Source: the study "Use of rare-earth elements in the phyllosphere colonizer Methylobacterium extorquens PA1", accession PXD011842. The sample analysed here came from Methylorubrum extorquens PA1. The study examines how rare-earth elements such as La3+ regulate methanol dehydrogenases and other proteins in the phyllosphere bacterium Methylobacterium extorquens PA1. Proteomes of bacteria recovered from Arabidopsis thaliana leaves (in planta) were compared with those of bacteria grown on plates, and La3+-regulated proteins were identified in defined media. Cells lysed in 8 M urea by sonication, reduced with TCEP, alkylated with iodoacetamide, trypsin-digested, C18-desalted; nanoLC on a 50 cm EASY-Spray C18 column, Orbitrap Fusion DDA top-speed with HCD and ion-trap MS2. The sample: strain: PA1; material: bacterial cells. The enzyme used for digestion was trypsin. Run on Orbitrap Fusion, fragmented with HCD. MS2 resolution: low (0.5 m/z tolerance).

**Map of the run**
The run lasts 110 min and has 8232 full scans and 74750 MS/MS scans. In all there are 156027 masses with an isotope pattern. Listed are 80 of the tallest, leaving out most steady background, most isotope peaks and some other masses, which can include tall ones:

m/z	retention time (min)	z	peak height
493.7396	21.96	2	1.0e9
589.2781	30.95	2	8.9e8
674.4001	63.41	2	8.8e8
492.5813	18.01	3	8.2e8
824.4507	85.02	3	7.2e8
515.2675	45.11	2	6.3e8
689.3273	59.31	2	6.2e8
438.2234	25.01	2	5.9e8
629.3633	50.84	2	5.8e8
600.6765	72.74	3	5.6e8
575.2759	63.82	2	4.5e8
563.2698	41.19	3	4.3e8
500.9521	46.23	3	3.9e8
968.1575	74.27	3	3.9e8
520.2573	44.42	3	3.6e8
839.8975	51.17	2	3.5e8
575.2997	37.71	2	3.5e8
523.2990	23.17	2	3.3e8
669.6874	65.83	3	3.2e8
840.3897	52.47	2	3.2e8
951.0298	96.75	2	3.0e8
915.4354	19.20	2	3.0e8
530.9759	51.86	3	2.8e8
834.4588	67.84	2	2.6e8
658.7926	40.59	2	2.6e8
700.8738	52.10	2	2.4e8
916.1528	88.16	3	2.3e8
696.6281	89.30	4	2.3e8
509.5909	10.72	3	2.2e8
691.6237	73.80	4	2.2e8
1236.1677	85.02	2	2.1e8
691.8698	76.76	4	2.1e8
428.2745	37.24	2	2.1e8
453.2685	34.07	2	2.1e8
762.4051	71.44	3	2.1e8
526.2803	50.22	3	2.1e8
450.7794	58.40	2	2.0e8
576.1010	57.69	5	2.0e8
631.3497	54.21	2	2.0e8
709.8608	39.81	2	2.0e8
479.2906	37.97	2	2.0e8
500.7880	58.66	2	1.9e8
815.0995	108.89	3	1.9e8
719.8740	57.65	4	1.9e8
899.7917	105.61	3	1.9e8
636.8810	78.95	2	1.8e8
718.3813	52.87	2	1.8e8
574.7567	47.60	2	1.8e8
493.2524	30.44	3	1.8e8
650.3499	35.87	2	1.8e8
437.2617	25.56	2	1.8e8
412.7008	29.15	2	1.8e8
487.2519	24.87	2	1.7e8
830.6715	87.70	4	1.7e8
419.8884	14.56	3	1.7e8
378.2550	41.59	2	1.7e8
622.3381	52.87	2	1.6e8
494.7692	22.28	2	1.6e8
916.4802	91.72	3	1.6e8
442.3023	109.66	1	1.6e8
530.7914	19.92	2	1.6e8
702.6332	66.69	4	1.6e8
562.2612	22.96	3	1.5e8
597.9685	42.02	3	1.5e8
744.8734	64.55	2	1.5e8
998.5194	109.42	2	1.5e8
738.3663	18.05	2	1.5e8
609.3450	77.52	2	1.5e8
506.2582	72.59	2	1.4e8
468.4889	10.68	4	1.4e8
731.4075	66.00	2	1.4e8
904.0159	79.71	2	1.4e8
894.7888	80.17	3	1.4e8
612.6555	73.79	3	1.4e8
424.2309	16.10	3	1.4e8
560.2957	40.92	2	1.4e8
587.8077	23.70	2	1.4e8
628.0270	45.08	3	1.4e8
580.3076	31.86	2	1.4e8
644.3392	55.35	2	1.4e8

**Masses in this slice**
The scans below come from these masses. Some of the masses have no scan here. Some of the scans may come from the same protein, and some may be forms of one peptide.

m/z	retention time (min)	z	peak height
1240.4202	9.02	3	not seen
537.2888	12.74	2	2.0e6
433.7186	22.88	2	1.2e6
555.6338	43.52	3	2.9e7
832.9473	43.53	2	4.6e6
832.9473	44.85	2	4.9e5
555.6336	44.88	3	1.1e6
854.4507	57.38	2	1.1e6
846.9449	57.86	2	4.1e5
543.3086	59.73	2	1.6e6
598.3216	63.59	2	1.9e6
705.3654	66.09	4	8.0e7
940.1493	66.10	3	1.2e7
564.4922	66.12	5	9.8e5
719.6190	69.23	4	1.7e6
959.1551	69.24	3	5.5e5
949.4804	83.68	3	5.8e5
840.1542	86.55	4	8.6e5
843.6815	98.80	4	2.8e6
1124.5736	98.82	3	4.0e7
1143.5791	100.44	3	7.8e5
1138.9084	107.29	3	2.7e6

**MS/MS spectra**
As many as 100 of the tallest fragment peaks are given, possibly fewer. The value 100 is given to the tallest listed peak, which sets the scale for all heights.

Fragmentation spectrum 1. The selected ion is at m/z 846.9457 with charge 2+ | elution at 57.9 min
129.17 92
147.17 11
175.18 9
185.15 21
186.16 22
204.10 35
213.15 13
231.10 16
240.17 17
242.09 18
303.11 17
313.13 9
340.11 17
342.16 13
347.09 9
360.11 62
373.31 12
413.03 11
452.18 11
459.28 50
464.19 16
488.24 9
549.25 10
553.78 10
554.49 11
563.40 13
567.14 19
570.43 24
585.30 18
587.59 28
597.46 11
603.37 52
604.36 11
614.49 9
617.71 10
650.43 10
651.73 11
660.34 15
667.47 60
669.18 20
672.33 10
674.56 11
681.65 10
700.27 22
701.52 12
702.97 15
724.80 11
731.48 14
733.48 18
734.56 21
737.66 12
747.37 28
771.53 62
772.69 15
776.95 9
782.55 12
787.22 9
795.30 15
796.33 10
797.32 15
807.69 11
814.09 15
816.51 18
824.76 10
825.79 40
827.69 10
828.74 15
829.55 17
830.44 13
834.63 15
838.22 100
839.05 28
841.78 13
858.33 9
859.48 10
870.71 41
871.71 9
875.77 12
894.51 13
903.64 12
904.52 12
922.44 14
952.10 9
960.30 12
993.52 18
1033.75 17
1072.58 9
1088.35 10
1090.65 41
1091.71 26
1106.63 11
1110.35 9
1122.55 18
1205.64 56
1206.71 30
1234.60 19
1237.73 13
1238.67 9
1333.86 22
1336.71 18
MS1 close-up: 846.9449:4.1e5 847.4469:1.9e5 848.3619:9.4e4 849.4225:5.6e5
Matches:
#1 [Formyl]-TTEKDGYVALQVGVGK 90%
Marked peaks: y1-H2O (129.17), y1 (147.17), y2-H2O (186.16), y2 (204.10), b2-H2O (213.15), b2 (231.10), y3 (303.11), b3-H2O or y4-H2O (342.16), b3 or y4 (360.11), y5 (459.28), b4 (488.24), b5-H2O (585.30), b5 (603.37), b5 iso1 (604.36), b6 (660.34), y13(2+) or b12(2+) (667.47), y7 (700.27), y8 (771.53), y8 iso1 (772.69), y15(2+) (782.55), a7 (795.30), p-H2O(2+) (838.22), y9 (870.71), y9 iso1 (871.71), b8 (922.44), b9 (993.52), y10 (1033.75), y11 (1090.65), y11 iso1 (1091.71), b10 (1106.63), y12 (1205.64), y12 iso1 (1206.71), b11 (1234.60), y13 (1333.86)

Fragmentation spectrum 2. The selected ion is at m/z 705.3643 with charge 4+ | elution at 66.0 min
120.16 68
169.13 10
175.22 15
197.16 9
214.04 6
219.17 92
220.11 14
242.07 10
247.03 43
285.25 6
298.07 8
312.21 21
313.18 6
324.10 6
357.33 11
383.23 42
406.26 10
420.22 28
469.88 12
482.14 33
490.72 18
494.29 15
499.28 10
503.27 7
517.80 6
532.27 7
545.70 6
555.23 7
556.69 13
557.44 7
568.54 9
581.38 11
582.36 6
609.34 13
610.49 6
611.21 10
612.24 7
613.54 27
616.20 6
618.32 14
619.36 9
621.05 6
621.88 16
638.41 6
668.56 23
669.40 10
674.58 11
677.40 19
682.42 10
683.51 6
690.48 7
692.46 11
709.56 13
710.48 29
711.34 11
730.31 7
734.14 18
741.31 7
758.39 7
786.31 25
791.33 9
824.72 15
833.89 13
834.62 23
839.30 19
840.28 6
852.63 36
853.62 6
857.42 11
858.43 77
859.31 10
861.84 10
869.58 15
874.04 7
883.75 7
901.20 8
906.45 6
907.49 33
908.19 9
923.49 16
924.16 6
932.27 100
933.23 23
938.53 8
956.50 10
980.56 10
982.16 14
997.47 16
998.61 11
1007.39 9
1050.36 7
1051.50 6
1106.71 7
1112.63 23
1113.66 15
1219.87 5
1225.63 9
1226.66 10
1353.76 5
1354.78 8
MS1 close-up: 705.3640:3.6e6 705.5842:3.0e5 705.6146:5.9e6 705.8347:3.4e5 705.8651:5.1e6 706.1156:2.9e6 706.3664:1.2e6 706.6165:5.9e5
Matches:
#1 VFTDAGEHVPVTVLQIDQC[Carbamidomethyl]QVVAHR 99%
Marked peaks: imm(F) (120.16), y1 (175.22), a2 (219.17), b2 (247.03), y2 (312.21), y3 (383.23), y4 (482.14), y8(2+) (499.28), y14(3+) or y9(2+) (556.69), y5 (581.38), y5 iso1 (582.36), y10(2+) (613.54), b12-H2O(2+) (618.32), y16(3+) (621.88), y6-NH3 or a7 (692.46), y6 (709.56), y12(2+) (734.14), y21(3+) (786.31), y14(2+) (833.89), b8-H2O (839.30), b8-H2O iso1 (840.28), b8 (857.42), y23(3+) (858.43), y7 (869.58), y15(2+) (883.75), y24(3+) (907.49), y16(2+) (932.27), b9-H2O (938.53), b9 (956.50), y8-NH3 (980.56), y8 (997.47), y8 iso1 (998.61), y18(2+) (1050.36), y9 (1112.63), y9 iso1 (1113.66), y10 (1225.63), y11 (1353.76)

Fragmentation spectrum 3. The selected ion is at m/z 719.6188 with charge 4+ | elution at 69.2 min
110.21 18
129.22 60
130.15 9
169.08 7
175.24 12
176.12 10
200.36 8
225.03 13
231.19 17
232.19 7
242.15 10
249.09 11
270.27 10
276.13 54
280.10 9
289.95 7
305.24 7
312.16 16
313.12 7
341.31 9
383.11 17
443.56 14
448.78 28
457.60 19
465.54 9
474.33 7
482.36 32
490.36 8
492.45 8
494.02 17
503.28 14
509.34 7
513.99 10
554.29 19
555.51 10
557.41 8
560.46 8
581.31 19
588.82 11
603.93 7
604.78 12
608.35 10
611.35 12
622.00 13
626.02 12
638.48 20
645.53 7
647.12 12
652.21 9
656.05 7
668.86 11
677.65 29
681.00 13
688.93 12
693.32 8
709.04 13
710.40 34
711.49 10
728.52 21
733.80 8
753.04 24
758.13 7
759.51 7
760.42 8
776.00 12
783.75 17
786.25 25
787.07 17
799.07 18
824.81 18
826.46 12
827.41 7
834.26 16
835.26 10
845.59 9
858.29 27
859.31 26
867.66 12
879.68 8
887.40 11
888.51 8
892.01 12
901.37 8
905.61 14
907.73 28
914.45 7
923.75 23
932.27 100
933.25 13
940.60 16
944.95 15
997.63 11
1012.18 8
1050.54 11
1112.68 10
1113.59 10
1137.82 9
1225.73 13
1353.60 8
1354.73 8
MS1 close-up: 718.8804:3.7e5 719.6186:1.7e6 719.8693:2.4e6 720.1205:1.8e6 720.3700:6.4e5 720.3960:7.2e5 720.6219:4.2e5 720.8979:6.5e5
Compared with scan 2, the neutral mass is about 57.02 Da heavier. The peaks in common include that scan's y9, y10, y11, y12(2+), y14(2+), y16(2+), y21(3+) and y23(3+). Moved by the same mass: that scan's b8 to 914.45.
Matches:
#1 [Carbamidomethyl]-VFTDAGEHVPVTVLQIDQC[Carbamidomethyl]QVVAHR 65%
#2 another sequence or form 35%
Marked peaks: imm(H) (110.21), a1 (129.22), y1 (175.24), a2 (276.13), y2 (312.16), y3 (383.11), y4 (482.36), y5 (581.31), b12(2+) (656.05), y12(2+) (733.80), b14-H2O(2+) (753.04), y13(2+) (783.75), y21(3+) (786.25), y14(2+) (834.26), y23(3+) (858.29), b8 (914.45), y16(2+) (932.27), y8 (997.63), y9 (1112.68), y10 (1225.73), y11 (1353.60), y11 iso1 (1354.73)

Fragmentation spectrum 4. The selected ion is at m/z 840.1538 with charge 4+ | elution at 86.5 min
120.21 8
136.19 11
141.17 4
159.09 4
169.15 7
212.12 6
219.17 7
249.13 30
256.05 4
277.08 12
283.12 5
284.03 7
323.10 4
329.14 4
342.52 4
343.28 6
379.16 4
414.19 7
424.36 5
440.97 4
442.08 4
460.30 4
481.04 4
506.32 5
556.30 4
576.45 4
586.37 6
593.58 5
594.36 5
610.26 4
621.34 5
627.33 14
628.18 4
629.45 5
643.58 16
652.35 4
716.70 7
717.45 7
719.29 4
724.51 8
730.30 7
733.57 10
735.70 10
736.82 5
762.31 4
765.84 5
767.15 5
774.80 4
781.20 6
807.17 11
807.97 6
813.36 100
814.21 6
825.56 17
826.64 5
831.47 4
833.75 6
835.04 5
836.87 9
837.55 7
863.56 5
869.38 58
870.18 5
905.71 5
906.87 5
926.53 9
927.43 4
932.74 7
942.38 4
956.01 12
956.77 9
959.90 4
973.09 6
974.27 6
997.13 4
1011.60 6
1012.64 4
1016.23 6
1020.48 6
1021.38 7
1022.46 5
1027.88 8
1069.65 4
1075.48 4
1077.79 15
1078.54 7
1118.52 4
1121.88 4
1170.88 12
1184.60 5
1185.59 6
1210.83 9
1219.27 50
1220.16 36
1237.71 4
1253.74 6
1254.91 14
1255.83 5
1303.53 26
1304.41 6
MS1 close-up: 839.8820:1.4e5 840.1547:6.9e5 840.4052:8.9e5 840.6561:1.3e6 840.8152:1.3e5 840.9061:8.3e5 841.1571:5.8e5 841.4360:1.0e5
Matches: no peptide assigned

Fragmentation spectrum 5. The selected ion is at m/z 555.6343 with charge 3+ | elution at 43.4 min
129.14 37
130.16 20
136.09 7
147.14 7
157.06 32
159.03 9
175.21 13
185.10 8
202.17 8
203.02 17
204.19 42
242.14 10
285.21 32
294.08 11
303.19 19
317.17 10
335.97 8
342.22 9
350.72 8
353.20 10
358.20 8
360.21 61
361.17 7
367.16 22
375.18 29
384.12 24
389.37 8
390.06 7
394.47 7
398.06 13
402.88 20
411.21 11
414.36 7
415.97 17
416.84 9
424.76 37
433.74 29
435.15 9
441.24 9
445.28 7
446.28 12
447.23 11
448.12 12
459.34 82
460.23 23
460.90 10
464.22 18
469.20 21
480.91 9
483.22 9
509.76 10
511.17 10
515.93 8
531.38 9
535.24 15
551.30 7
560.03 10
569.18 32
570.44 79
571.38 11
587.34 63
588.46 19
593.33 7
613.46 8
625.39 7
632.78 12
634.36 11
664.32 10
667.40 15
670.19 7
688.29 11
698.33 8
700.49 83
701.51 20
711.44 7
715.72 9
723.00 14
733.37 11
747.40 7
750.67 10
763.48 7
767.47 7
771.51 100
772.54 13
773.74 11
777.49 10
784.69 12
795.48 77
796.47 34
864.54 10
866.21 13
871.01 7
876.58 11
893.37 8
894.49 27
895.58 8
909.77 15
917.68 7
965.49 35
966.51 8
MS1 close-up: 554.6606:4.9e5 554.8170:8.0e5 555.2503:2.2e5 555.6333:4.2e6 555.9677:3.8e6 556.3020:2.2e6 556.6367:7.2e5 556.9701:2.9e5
Relative to scan 1, the neutral mass is about 28.00 Da lighter. Shared peaks include scan 1's y1, y2, y3, y5, y7 and y8. Moved by the same mass: scan 1's b8 to 894.49, b9 to 965.49.
Matches:
#1 TTEKDGYVALQVGVGK 99%
Marked peaks: y1-H2O (129.14), imm(Y) (136.09), y1 (147.14), b2-H2O (185.10), y2 (204.19), y3-H2O (285.21), y3 (303.19), y4-H2O (342.22), y7(2+) (350.72), y4 (360.21), y4 iso1 (361.17), y5 (459.34), b9(2+) (483.22), y6 (587.34), y6 iso1 (588.46), y13(2+) (667.40), y7 (700.49), y7 iso1 (701.51), a7 (767.47), y8 (771.51), y8 iso1 (772.54), b7 (795.48), b7 iso1 (796.47), b8 (894.49), b8 iso1 (895.58), b9 (965.49), b9 iso1 (966.51)

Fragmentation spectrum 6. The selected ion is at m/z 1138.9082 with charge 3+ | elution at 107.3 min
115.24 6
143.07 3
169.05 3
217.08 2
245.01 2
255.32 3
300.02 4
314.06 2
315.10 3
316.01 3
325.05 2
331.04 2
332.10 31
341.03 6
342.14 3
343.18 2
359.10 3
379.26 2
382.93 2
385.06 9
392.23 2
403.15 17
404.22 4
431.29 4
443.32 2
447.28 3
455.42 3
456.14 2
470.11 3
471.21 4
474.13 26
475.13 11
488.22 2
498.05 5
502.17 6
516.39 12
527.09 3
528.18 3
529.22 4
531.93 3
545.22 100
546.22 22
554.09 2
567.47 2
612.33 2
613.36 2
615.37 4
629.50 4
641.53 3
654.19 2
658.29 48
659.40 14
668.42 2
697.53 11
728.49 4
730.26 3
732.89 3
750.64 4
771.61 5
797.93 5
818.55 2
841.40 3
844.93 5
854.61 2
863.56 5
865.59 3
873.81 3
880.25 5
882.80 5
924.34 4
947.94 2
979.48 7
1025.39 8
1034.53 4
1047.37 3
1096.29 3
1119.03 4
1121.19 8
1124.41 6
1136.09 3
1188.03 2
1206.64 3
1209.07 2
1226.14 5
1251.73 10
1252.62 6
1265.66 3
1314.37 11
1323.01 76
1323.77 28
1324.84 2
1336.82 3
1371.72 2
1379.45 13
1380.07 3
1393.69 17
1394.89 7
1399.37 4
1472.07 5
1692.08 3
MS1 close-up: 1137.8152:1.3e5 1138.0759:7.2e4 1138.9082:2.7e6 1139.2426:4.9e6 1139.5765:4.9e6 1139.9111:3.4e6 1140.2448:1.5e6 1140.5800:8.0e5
Matches:
#1 [Carbamyl]-VSEDALIPVGAEITADHFIPGQFVDVTGTSTGK 40%
#2 another sequence or form 60%
Marked peaks: b1 (143.07), b3 (359.10), y4 (392.23), b4-H2O (456.14), b4 (474.13), b4 iso1 (475.13), b5 (545.22), b5 iso1 (546.22), b6 (658.29), b6 iso1 (659.40), y14(2+) (697.53), y9 (865.59), y21(2+) (1096.29), b12-H2O (1206.64), b23(2+) (1226.14), y26(2+) (1323.01), y27(2+) (1379.45), y14 (1393.69)

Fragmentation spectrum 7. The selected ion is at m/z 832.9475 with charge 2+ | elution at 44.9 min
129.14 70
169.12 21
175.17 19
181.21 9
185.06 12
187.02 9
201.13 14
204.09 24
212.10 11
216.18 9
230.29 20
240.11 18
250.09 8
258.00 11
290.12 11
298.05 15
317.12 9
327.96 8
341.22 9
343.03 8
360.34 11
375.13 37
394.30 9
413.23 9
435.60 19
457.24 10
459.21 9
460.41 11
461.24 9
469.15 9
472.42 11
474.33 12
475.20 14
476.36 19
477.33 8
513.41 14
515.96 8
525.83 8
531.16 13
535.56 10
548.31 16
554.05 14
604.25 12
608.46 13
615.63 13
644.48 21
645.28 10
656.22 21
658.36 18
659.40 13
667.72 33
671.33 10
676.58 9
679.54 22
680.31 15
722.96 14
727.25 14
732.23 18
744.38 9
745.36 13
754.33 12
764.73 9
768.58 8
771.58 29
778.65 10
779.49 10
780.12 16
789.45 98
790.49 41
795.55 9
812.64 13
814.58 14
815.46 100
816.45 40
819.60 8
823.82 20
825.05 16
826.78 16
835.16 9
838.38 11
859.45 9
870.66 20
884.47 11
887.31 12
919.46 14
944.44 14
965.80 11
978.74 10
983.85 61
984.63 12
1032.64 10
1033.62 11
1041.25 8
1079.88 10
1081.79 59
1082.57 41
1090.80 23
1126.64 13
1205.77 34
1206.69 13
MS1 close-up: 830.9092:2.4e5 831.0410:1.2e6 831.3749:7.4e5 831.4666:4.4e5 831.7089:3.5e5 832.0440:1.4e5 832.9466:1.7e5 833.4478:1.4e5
The same neutral mass as scan 5, in a different charge state. Recurring here: scan 5's b7, y2, y4, y8 and y13(2+).
Matches:
#1 TTEKDGYVALQVGVGK 99%
Marked peaks: y1-H2O (129.14), a2 (175.17), y2 (204.09), y4 (360.34), b4 (460.41), y13(2+) (667.72), y8 (771.58), b7 (795.55), y9 (870.66), y10 (1033.62), y11 (1090.80), y12 (1205.77)

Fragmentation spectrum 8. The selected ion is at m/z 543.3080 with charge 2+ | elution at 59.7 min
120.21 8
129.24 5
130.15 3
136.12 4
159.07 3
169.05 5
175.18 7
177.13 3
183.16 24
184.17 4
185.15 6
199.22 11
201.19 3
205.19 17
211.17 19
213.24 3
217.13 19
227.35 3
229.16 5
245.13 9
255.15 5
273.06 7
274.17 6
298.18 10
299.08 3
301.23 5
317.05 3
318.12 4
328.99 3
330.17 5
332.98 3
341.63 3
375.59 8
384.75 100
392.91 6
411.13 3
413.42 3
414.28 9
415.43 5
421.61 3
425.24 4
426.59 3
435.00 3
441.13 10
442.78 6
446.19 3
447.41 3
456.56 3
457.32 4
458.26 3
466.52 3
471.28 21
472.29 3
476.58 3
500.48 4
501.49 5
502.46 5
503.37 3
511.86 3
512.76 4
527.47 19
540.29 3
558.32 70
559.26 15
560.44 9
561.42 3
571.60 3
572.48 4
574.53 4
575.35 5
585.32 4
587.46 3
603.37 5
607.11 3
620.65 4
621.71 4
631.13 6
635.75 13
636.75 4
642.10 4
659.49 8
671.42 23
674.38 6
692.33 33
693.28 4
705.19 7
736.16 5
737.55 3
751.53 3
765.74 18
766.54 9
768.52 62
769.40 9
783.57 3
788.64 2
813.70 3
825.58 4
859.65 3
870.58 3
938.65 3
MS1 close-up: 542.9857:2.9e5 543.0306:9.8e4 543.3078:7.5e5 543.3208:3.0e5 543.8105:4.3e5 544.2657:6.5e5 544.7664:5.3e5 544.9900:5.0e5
Matches:
#1 FGLPLSGPAAR 99%
Marked peaks: y1 (175.18), a2 (177.13), b2 (205.19), y2-NH3 (229.16), b3 (318.12), y8(2+) (384.75), y4 (414.28), y5 (471.28), y5 iso1 (472.29), y6-H2O (540.29), y6 (558.32), y6 iso1 (559.26), y7 (671.42), y8 (768.52), y10 (938.65)

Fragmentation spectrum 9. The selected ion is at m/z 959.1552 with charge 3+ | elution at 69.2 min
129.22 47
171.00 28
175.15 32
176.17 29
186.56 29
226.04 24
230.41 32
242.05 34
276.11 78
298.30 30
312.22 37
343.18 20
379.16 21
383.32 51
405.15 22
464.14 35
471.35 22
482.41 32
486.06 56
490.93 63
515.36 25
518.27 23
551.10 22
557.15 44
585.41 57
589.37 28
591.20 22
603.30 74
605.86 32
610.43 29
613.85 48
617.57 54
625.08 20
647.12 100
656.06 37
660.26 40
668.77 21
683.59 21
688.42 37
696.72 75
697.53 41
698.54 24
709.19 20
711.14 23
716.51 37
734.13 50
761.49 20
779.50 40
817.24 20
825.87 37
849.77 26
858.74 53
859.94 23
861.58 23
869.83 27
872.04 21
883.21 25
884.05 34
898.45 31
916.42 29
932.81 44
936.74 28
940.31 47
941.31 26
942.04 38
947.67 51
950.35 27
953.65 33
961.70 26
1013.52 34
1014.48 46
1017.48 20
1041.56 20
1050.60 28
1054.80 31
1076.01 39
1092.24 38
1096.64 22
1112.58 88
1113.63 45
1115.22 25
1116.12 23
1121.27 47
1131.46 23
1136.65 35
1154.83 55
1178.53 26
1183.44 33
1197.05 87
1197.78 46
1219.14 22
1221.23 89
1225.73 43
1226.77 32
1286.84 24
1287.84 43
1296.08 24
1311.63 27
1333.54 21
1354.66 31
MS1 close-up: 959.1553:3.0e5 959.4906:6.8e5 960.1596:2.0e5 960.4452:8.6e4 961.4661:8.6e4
Against scan 2, this peptide measures about 57.02 Da heavier. Recurring here: that scan's y1, y2, y3, y4, y6, y9, y10 and y12(2+). Shifted by that mass: that scan's b9 to 1013.52.
Matches:
#1 [Carbamidomethyl]-VFTDAGEHVPVTVLQIDQC[Carbamidomethyl]QVVAHR 70%
#2 another sequence or form 30%
Marked peaks: a1 (129.22), y1 (175.15), a2 (276.11), y2 (312.22), y3 (383.32), b3 (405.15), y4 (482.41), y15(3+) (589.37), b5 (591.20), b12(2+) (656.06), y6 (709.19), y12(2+) (734.13), b15(2+) (825.87), b17(2+) (940.31), b9 (1013.52), y9 (1112.58), y9 iso1 (1113.63), y21(2+) (1178.53), b21(2+) (1197.78), y10 (1225.73), y10 iso1 (1226.77), y23(2+) (1286.84)

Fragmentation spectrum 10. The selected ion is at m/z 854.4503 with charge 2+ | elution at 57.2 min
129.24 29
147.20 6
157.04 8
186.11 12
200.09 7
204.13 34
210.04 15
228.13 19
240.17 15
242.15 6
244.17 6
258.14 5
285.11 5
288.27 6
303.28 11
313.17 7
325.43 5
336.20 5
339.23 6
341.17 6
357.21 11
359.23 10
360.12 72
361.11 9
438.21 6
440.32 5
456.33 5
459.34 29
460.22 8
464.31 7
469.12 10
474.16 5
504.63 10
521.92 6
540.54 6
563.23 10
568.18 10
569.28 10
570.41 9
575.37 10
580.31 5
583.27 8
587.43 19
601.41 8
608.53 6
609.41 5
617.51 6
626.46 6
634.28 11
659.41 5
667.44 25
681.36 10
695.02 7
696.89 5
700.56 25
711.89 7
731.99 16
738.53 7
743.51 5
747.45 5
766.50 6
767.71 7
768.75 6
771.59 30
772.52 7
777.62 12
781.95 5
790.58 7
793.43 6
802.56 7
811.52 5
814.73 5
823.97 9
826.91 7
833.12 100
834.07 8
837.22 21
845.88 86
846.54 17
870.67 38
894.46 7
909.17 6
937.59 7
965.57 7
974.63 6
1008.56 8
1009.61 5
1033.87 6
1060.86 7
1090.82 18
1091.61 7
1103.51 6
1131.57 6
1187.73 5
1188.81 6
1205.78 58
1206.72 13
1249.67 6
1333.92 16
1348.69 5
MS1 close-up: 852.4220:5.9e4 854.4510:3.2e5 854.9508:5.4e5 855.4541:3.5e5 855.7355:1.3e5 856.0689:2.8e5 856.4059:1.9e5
Against scan 5, the neutral mass is about 43.00 Da heavier. Shared peaks include scan 5's y1, y2, y3, y5, y6, y7, y8 and y13(2+). Shifted by that mass: that scan's b8 to 937.59, b9 to 1008.56.
Matches:
#1 [Carbamyl]-TTEKDGYVALQVGVGK 80%
#2 another sequence or form 20%
Marked peaks: y1-H2O (129.24), y1 (147.20), y2 (204.13), b2-H2O (228.13), y3 (303.28), b3-H2O (357.21), y5 (459.34), y5 iso1 (460.22), y6 (587.43), b5-NH3 (601.41), y13(2+) (667.44), y7 (700.56), y14(2+) (731.99), y8 (771.59), y8 iso1 (772.52), p-H2O(2+) (845.88), y9 (870.67), b8 (937.59), b9 (1008.56), b9 iso1 (1009.61), y11 (1090.82), y12-H2O (1187.73), y12-NH3 (1188.81), y12 (1205.78), y12 iso1 (1206.72), b11 (1249.67), y13 (1333.92), b12 (1348.69)

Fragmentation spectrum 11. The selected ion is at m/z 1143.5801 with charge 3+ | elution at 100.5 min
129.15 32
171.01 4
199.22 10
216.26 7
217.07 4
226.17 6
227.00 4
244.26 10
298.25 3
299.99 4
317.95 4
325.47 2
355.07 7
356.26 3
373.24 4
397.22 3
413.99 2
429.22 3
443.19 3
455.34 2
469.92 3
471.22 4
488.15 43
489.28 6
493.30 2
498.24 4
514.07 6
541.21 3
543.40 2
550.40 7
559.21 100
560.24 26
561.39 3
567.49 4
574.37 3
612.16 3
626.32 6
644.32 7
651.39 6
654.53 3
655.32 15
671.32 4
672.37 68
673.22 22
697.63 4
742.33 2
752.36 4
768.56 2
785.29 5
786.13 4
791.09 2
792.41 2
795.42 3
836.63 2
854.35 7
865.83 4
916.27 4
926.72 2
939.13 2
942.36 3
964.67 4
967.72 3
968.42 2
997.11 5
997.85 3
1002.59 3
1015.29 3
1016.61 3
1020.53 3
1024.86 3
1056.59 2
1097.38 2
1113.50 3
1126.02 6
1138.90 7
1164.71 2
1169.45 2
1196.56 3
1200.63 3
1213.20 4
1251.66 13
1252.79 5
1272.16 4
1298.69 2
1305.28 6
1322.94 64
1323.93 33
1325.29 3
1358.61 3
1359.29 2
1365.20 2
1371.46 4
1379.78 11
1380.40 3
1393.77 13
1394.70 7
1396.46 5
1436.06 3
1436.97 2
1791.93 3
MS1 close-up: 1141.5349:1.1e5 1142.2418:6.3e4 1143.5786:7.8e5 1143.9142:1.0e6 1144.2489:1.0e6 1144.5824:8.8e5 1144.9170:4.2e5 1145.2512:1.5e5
Matches:
#1 [Carbamidomethyl]-VSEDALIPVGAEITADHFIPGQFVDVTGTSTGK 40%
#2 another sequence or form 60%
Marked peaks: a1 or y1-H2O (129.15), a2 (216.26), b2-H2O (226.17), b2 (244.26), b3 (373.24), b4 (488.15), b4 iso1 (489.28), y5 (493.30), y6 (550.40), b5 (559.21), b5 iso1 (560.24), y7 (651.39), b6-NH3 (655.32), b6 (672.37), b6 iso1 (673.22), y10 (964.67), y26(2+) (1322.94), y14 (1393.77), y14 iso1 (1394.70)

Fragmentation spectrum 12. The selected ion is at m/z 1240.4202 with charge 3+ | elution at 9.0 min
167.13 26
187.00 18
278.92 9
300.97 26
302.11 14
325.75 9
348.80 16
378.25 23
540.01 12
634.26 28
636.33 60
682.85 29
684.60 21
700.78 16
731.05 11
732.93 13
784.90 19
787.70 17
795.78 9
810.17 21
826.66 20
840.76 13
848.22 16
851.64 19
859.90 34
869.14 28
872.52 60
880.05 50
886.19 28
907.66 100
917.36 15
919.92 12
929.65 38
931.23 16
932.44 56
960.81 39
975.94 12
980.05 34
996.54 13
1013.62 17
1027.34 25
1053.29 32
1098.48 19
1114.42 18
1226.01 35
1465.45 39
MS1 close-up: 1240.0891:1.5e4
Matches: unidentified

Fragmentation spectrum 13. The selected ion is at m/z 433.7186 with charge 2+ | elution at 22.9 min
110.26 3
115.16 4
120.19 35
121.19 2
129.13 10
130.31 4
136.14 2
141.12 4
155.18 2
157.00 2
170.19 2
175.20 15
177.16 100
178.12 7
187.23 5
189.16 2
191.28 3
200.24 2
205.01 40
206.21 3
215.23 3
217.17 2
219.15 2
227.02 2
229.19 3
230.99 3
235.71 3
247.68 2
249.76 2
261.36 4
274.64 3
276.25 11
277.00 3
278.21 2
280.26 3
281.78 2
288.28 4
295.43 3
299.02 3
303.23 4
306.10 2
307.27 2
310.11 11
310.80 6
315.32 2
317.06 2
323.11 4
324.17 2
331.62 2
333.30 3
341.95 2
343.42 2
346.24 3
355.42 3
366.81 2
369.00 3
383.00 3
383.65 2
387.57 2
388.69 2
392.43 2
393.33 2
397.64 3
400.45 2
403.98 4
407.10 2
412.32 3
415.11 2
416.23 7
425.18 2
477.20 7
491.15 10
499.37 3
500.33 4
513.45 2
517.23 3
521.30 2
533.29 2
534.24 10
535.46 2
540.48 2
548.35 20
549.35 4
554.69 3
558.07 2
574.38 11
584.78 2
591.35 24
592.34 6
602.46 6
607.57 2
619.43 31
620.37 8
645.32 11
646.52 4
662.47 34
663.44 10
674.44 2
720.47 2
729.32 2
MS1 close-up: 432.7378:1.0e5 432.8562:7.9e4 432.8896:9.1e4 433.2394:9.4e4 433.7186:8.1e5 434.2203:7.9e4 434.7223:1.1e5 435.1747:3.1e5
Matches:
#1 GFAGGMK[Carbamyl]R 85%
#2 another sequence or form 15%
Marked peaks: imm(F) (120.19), y1 (175.20), a2 (177.16), b2-H2O (187.23), b2 (205.01), b3 (276.25), b4 (333.30), y2 (346.24), y3 (477.20), y4 (534.24), y5-NH3 (574.38), y5 (591.35), y5 iso1 (592.34), y6-NH3 (645.32), y6-NH3 iso1 (646.52), y6 (662.47), y6 iso1 (663.44), b7-H2O (674.44)

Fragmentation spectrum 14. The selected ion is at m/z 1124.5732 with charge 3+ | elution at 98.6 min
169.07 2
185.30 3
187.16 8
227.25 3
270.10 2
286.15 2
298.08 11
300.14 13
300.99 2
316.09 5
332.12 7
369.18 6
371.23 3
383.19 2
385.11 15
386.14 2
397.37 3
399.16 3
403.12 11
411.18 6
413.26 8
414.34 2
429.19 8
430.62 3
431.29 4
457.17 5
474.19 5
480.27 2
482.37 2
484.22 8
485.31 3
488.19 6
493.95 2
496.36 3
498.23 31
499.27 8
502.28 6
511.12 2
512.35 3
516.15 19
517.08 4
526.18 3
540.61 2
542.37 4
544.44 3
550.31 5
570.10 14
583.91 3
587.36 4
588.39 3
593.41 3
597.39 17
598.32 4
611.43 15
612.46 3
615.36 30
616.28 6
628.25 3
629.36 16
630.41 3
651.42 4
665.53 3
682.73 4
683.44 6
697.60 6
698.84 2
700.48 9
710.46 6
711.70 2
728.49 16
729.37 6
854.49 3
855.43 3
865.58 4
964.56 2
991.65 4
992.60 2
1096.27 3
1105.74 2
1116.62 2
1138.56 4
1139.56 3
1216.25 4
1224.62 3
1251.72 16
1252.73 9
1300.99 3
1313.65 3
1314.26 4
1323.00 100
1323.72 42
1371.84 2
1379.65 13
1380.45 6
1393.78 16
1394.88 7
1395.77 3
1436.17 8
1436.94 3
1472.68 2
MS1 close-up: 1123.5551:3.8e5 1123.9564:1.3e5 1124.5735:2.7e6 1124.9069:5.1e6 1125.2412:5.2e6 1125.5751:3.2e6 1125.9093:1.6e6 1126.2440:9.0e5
Matches:
#1 VSEDALIPVGAEITADHFIPGQFVDVTGTSTGK 90%
Marked peaks: b3-H2O (298.08), b3 (316.09), a4 (403.12), b4-H2O or b8(2+) (413.26), b4 (431.29), b5-H2O (484.22), b5-H2O iso1 (485.31), b5 (502.28), y6 (550.31), b6-H2O (597.39), b6-H2O iso1 (598.32), b6 (615.36), b6 iso1 (616.28), y7 (651.42), a7 (700.48), b7-H2O (710.46), b7 (728.49), b7 iso1 (729.37), y9 (865.58), y10 (964.56), y21(2+) (1096.27), y24(2+) (1224.62), y26(2+) (1323.00), y27(2+) (1379.65), y14 (1393.78), y14 iso1 (1394.88)

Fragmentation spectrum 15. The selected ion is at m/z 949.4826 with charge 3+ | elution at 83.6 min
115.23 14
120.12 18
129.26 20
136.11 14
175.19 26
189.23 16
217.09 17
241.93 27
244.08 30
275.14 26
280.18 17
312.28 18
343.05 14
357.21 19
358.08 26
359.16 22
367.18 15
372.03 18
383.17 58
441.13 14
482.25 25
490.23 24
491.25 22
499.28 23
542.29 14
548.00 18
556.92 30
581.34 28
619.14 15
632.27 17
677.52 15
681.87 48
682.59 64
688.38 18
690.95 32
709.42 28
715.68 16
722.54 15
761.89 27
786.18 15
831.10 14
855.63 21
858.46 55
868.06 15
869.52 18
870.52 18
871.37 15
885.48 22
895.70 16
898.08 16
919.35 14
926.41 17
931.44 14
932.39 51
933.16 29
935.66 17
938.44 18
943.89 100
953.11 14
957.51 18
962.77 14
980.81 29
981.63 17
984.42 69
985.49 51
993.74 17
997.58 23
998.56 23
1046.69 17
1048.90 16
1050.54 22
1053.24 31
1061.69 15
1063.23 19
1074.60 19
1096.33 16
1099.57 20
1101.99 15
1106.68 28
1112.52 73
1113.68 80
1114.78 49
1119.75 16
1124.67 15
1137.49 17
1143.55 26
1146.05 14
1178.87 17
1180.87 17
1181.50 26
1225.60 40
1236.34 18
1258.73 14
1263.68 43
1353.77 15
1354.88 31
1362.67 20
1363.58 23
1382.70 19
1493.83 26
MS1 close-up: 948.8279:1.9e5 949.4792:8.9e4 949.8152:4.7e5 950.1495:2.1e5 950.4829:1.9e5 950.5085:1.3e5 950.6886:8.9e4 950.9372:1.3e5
Compared with scan 2, this peptide measures about 28.00 Da heavier. Recurring here: that scan's y8, y8(2+), y9, y10, y11, y16(2+), y18(2+) and y23(3+). Moved by the same mass: scan 2's b2 to 275.14, b9 to 984.42.
Matches:
#1 [Formyl]-VFTDAGEHVPVTVLQIDQC[Carbamidomethyl]QVVAHR 60%
#2 another sequence or form 40%
Marked peaks: imm(F) (120.12), y1 (175.19), b2 (275.14), y2 (312.28), y3 (383.17), y4 (482.25), y8(2+) (499.28), y5 (581.34), b12-H2O(2+) (632.27), y11(2+) (677.52), b13-H2O(2+) (681.87), b13(2+) (690.95), y6 (709.42), y23(3+) (858.46), b16(2+) (868.06), y7 (869.52), y16(2+) (932.39), b9 (984.42), b9 iso1 (985.49), y8 (997.58), y18(2+) (1050.54), y9 (1112.52), b20-H2O(2+) (1124.67), y20(2+) (1143.55), y21(2+) (1178.87), y10 (1225.60), y22(2+) (1236.34), y11 (1353.77), b13-H2O (1362.67), b14 (1493.83)

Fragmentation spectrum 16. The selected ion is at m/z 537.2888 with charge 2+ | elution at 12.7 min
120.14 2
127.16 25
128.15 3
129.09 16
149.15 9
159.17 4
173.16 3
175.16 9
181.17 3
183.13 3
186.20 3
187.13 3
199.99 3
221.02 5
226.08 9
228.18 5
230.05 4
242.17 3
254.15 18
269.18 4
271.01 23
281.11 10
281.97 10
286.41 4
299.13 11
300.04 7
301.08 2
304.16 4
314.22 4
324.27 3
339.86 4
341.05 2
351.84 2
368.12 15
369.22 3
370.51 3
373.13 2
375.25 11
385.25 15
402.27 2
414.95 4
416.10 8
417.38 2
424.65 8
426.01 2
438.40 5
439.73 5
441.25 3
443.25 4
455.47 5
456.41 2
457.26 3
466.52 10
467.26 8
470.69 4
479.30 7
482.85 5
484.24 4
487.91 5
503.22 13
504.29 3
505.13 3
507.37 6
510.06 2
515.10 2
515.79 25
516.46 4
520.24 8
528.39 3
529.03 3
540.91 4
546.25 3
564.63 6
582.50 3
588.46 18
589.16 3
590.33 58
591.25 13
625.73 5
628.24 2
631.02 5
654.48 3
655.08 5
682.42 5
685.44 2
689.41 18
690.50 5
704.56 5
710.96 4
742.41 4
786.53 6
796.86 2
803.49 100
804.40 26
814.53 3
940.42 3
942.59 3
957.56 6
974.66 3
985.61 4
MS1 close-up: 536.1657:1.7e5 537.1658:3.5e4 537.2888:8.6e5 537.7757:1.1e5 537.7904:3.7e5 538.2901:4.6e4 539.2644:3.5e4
Matches:
#1 VK[Carbamyl]NVSQAER 85%
#2 another sequence or form 15%
Marked peaks: y1 (175.16), b2-NH3 (254.15), y2 (304.16), b3-NH3 (368.12), b3-NH3 iso1 (369.22), y3 (375.25), b3 (385.25), b4-NH3 (467.26), b4 (484.24), y4 (503.22), y4 iso1 (504.29), y5 (590.33), y5 iso1 (591.25), b6-NH3 (682.42), y6 (689.41), y6 iso1 (690.50), y7 (803.49), y7 iso1 (804.40)

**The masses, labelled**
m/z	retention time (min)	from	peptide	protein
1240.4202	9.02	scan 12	unassigned	-
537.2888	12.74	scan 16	VK[Carbamyl]NVSQAER	rplC
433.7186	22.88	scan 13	GFAGGMK[Carbamyl]R	rplC
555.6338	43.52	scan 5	TTEKDGYVALQVGVGK	rplC
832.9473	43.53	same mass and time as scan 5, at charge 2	TTEKDGYVALQVGVGK	rplC
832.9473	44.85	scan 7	TTEKDGYVALQVGVGK	rplC
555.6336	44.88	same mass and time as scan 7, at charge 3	TTEKDGYVALQVGVGK	rplC
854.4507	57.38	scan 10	[Carbamyl]-TTEKDGYVALQVGVGK (uncertain)	rplC, if the peptide is right
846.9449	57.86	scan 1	[Formyl]-TTEKDGYVALQVGVGK	rplC
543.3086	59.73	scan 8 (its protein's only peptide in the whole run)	FGLPLSGPAAR	Uncharacterized protein (A0AAX3WDP3) (rests on one peptide)
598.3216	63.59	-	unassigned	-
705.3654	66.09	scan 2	VFTDAGEHVPVTVLQIDQC[Carbamidomethyl]QVVAHR	rplC
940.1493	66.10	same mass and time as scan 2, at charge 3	VFTDAGEHVPVTVLQIDQC[Carbamidomethyl]QVVAHR	rplC
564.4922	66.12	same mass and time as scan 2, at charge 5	VFTDAGEHVPVTVLQIDQC[Carbamidomethyl]QVVAHR	rplC
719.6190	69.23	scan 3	[Carbamidomethyl]-VFTDAGEHVPVTVLQIDQC[Carbamidomethyl]QVVAHR (uncertain)	rplC, if the peptide is right
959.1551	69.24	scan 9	[Carbamidomethyl]-VFTDAGEHVPVTVLQIDQC[Carbamidomethyl]QVVAHR (uncertain)	rplC, if the peptide is right
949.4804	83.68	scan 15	[Formyl]-VFTDAGEHVPVTVLQIDQC[Carbamidomethyl]QVVAHR (uncertain)	rplC, if the peptide is right
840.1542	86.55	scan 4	unassigned	-
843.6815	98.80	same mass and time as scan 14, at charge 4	VSEDALIPVGAEITADHFIPGQFVDVTGTSTGK	rplC
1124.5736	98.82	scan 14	VSEDALIPVGAEITADHFIPGQFVDVTGTSTGK	rplC
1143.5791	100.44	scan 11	[Carbamidomethyl]-VSEDALIPVGAEITADHFIPGQFVDVTGTSTGK (only a guess)	rplC, if the peptide is right
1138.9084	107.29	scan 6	[Carbamyl]-VSEDALIPVGAEITADHFIPGQFVDVTGTSTGK (only a guess)	rplC, if the peptide is right

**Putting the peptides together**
- Scans 1, 2, 5, 7, 13, 14 and 16: 5 peptides of Large ribosomal subunit protein uL3 (rplC, A9W4Q1, Methylorubrum extorquens). These scans cover residues 15-55, 58-66 and 85-125 of its 246 residues. Scans 3, 6, 9, 10, 11 and 15 may belong here too.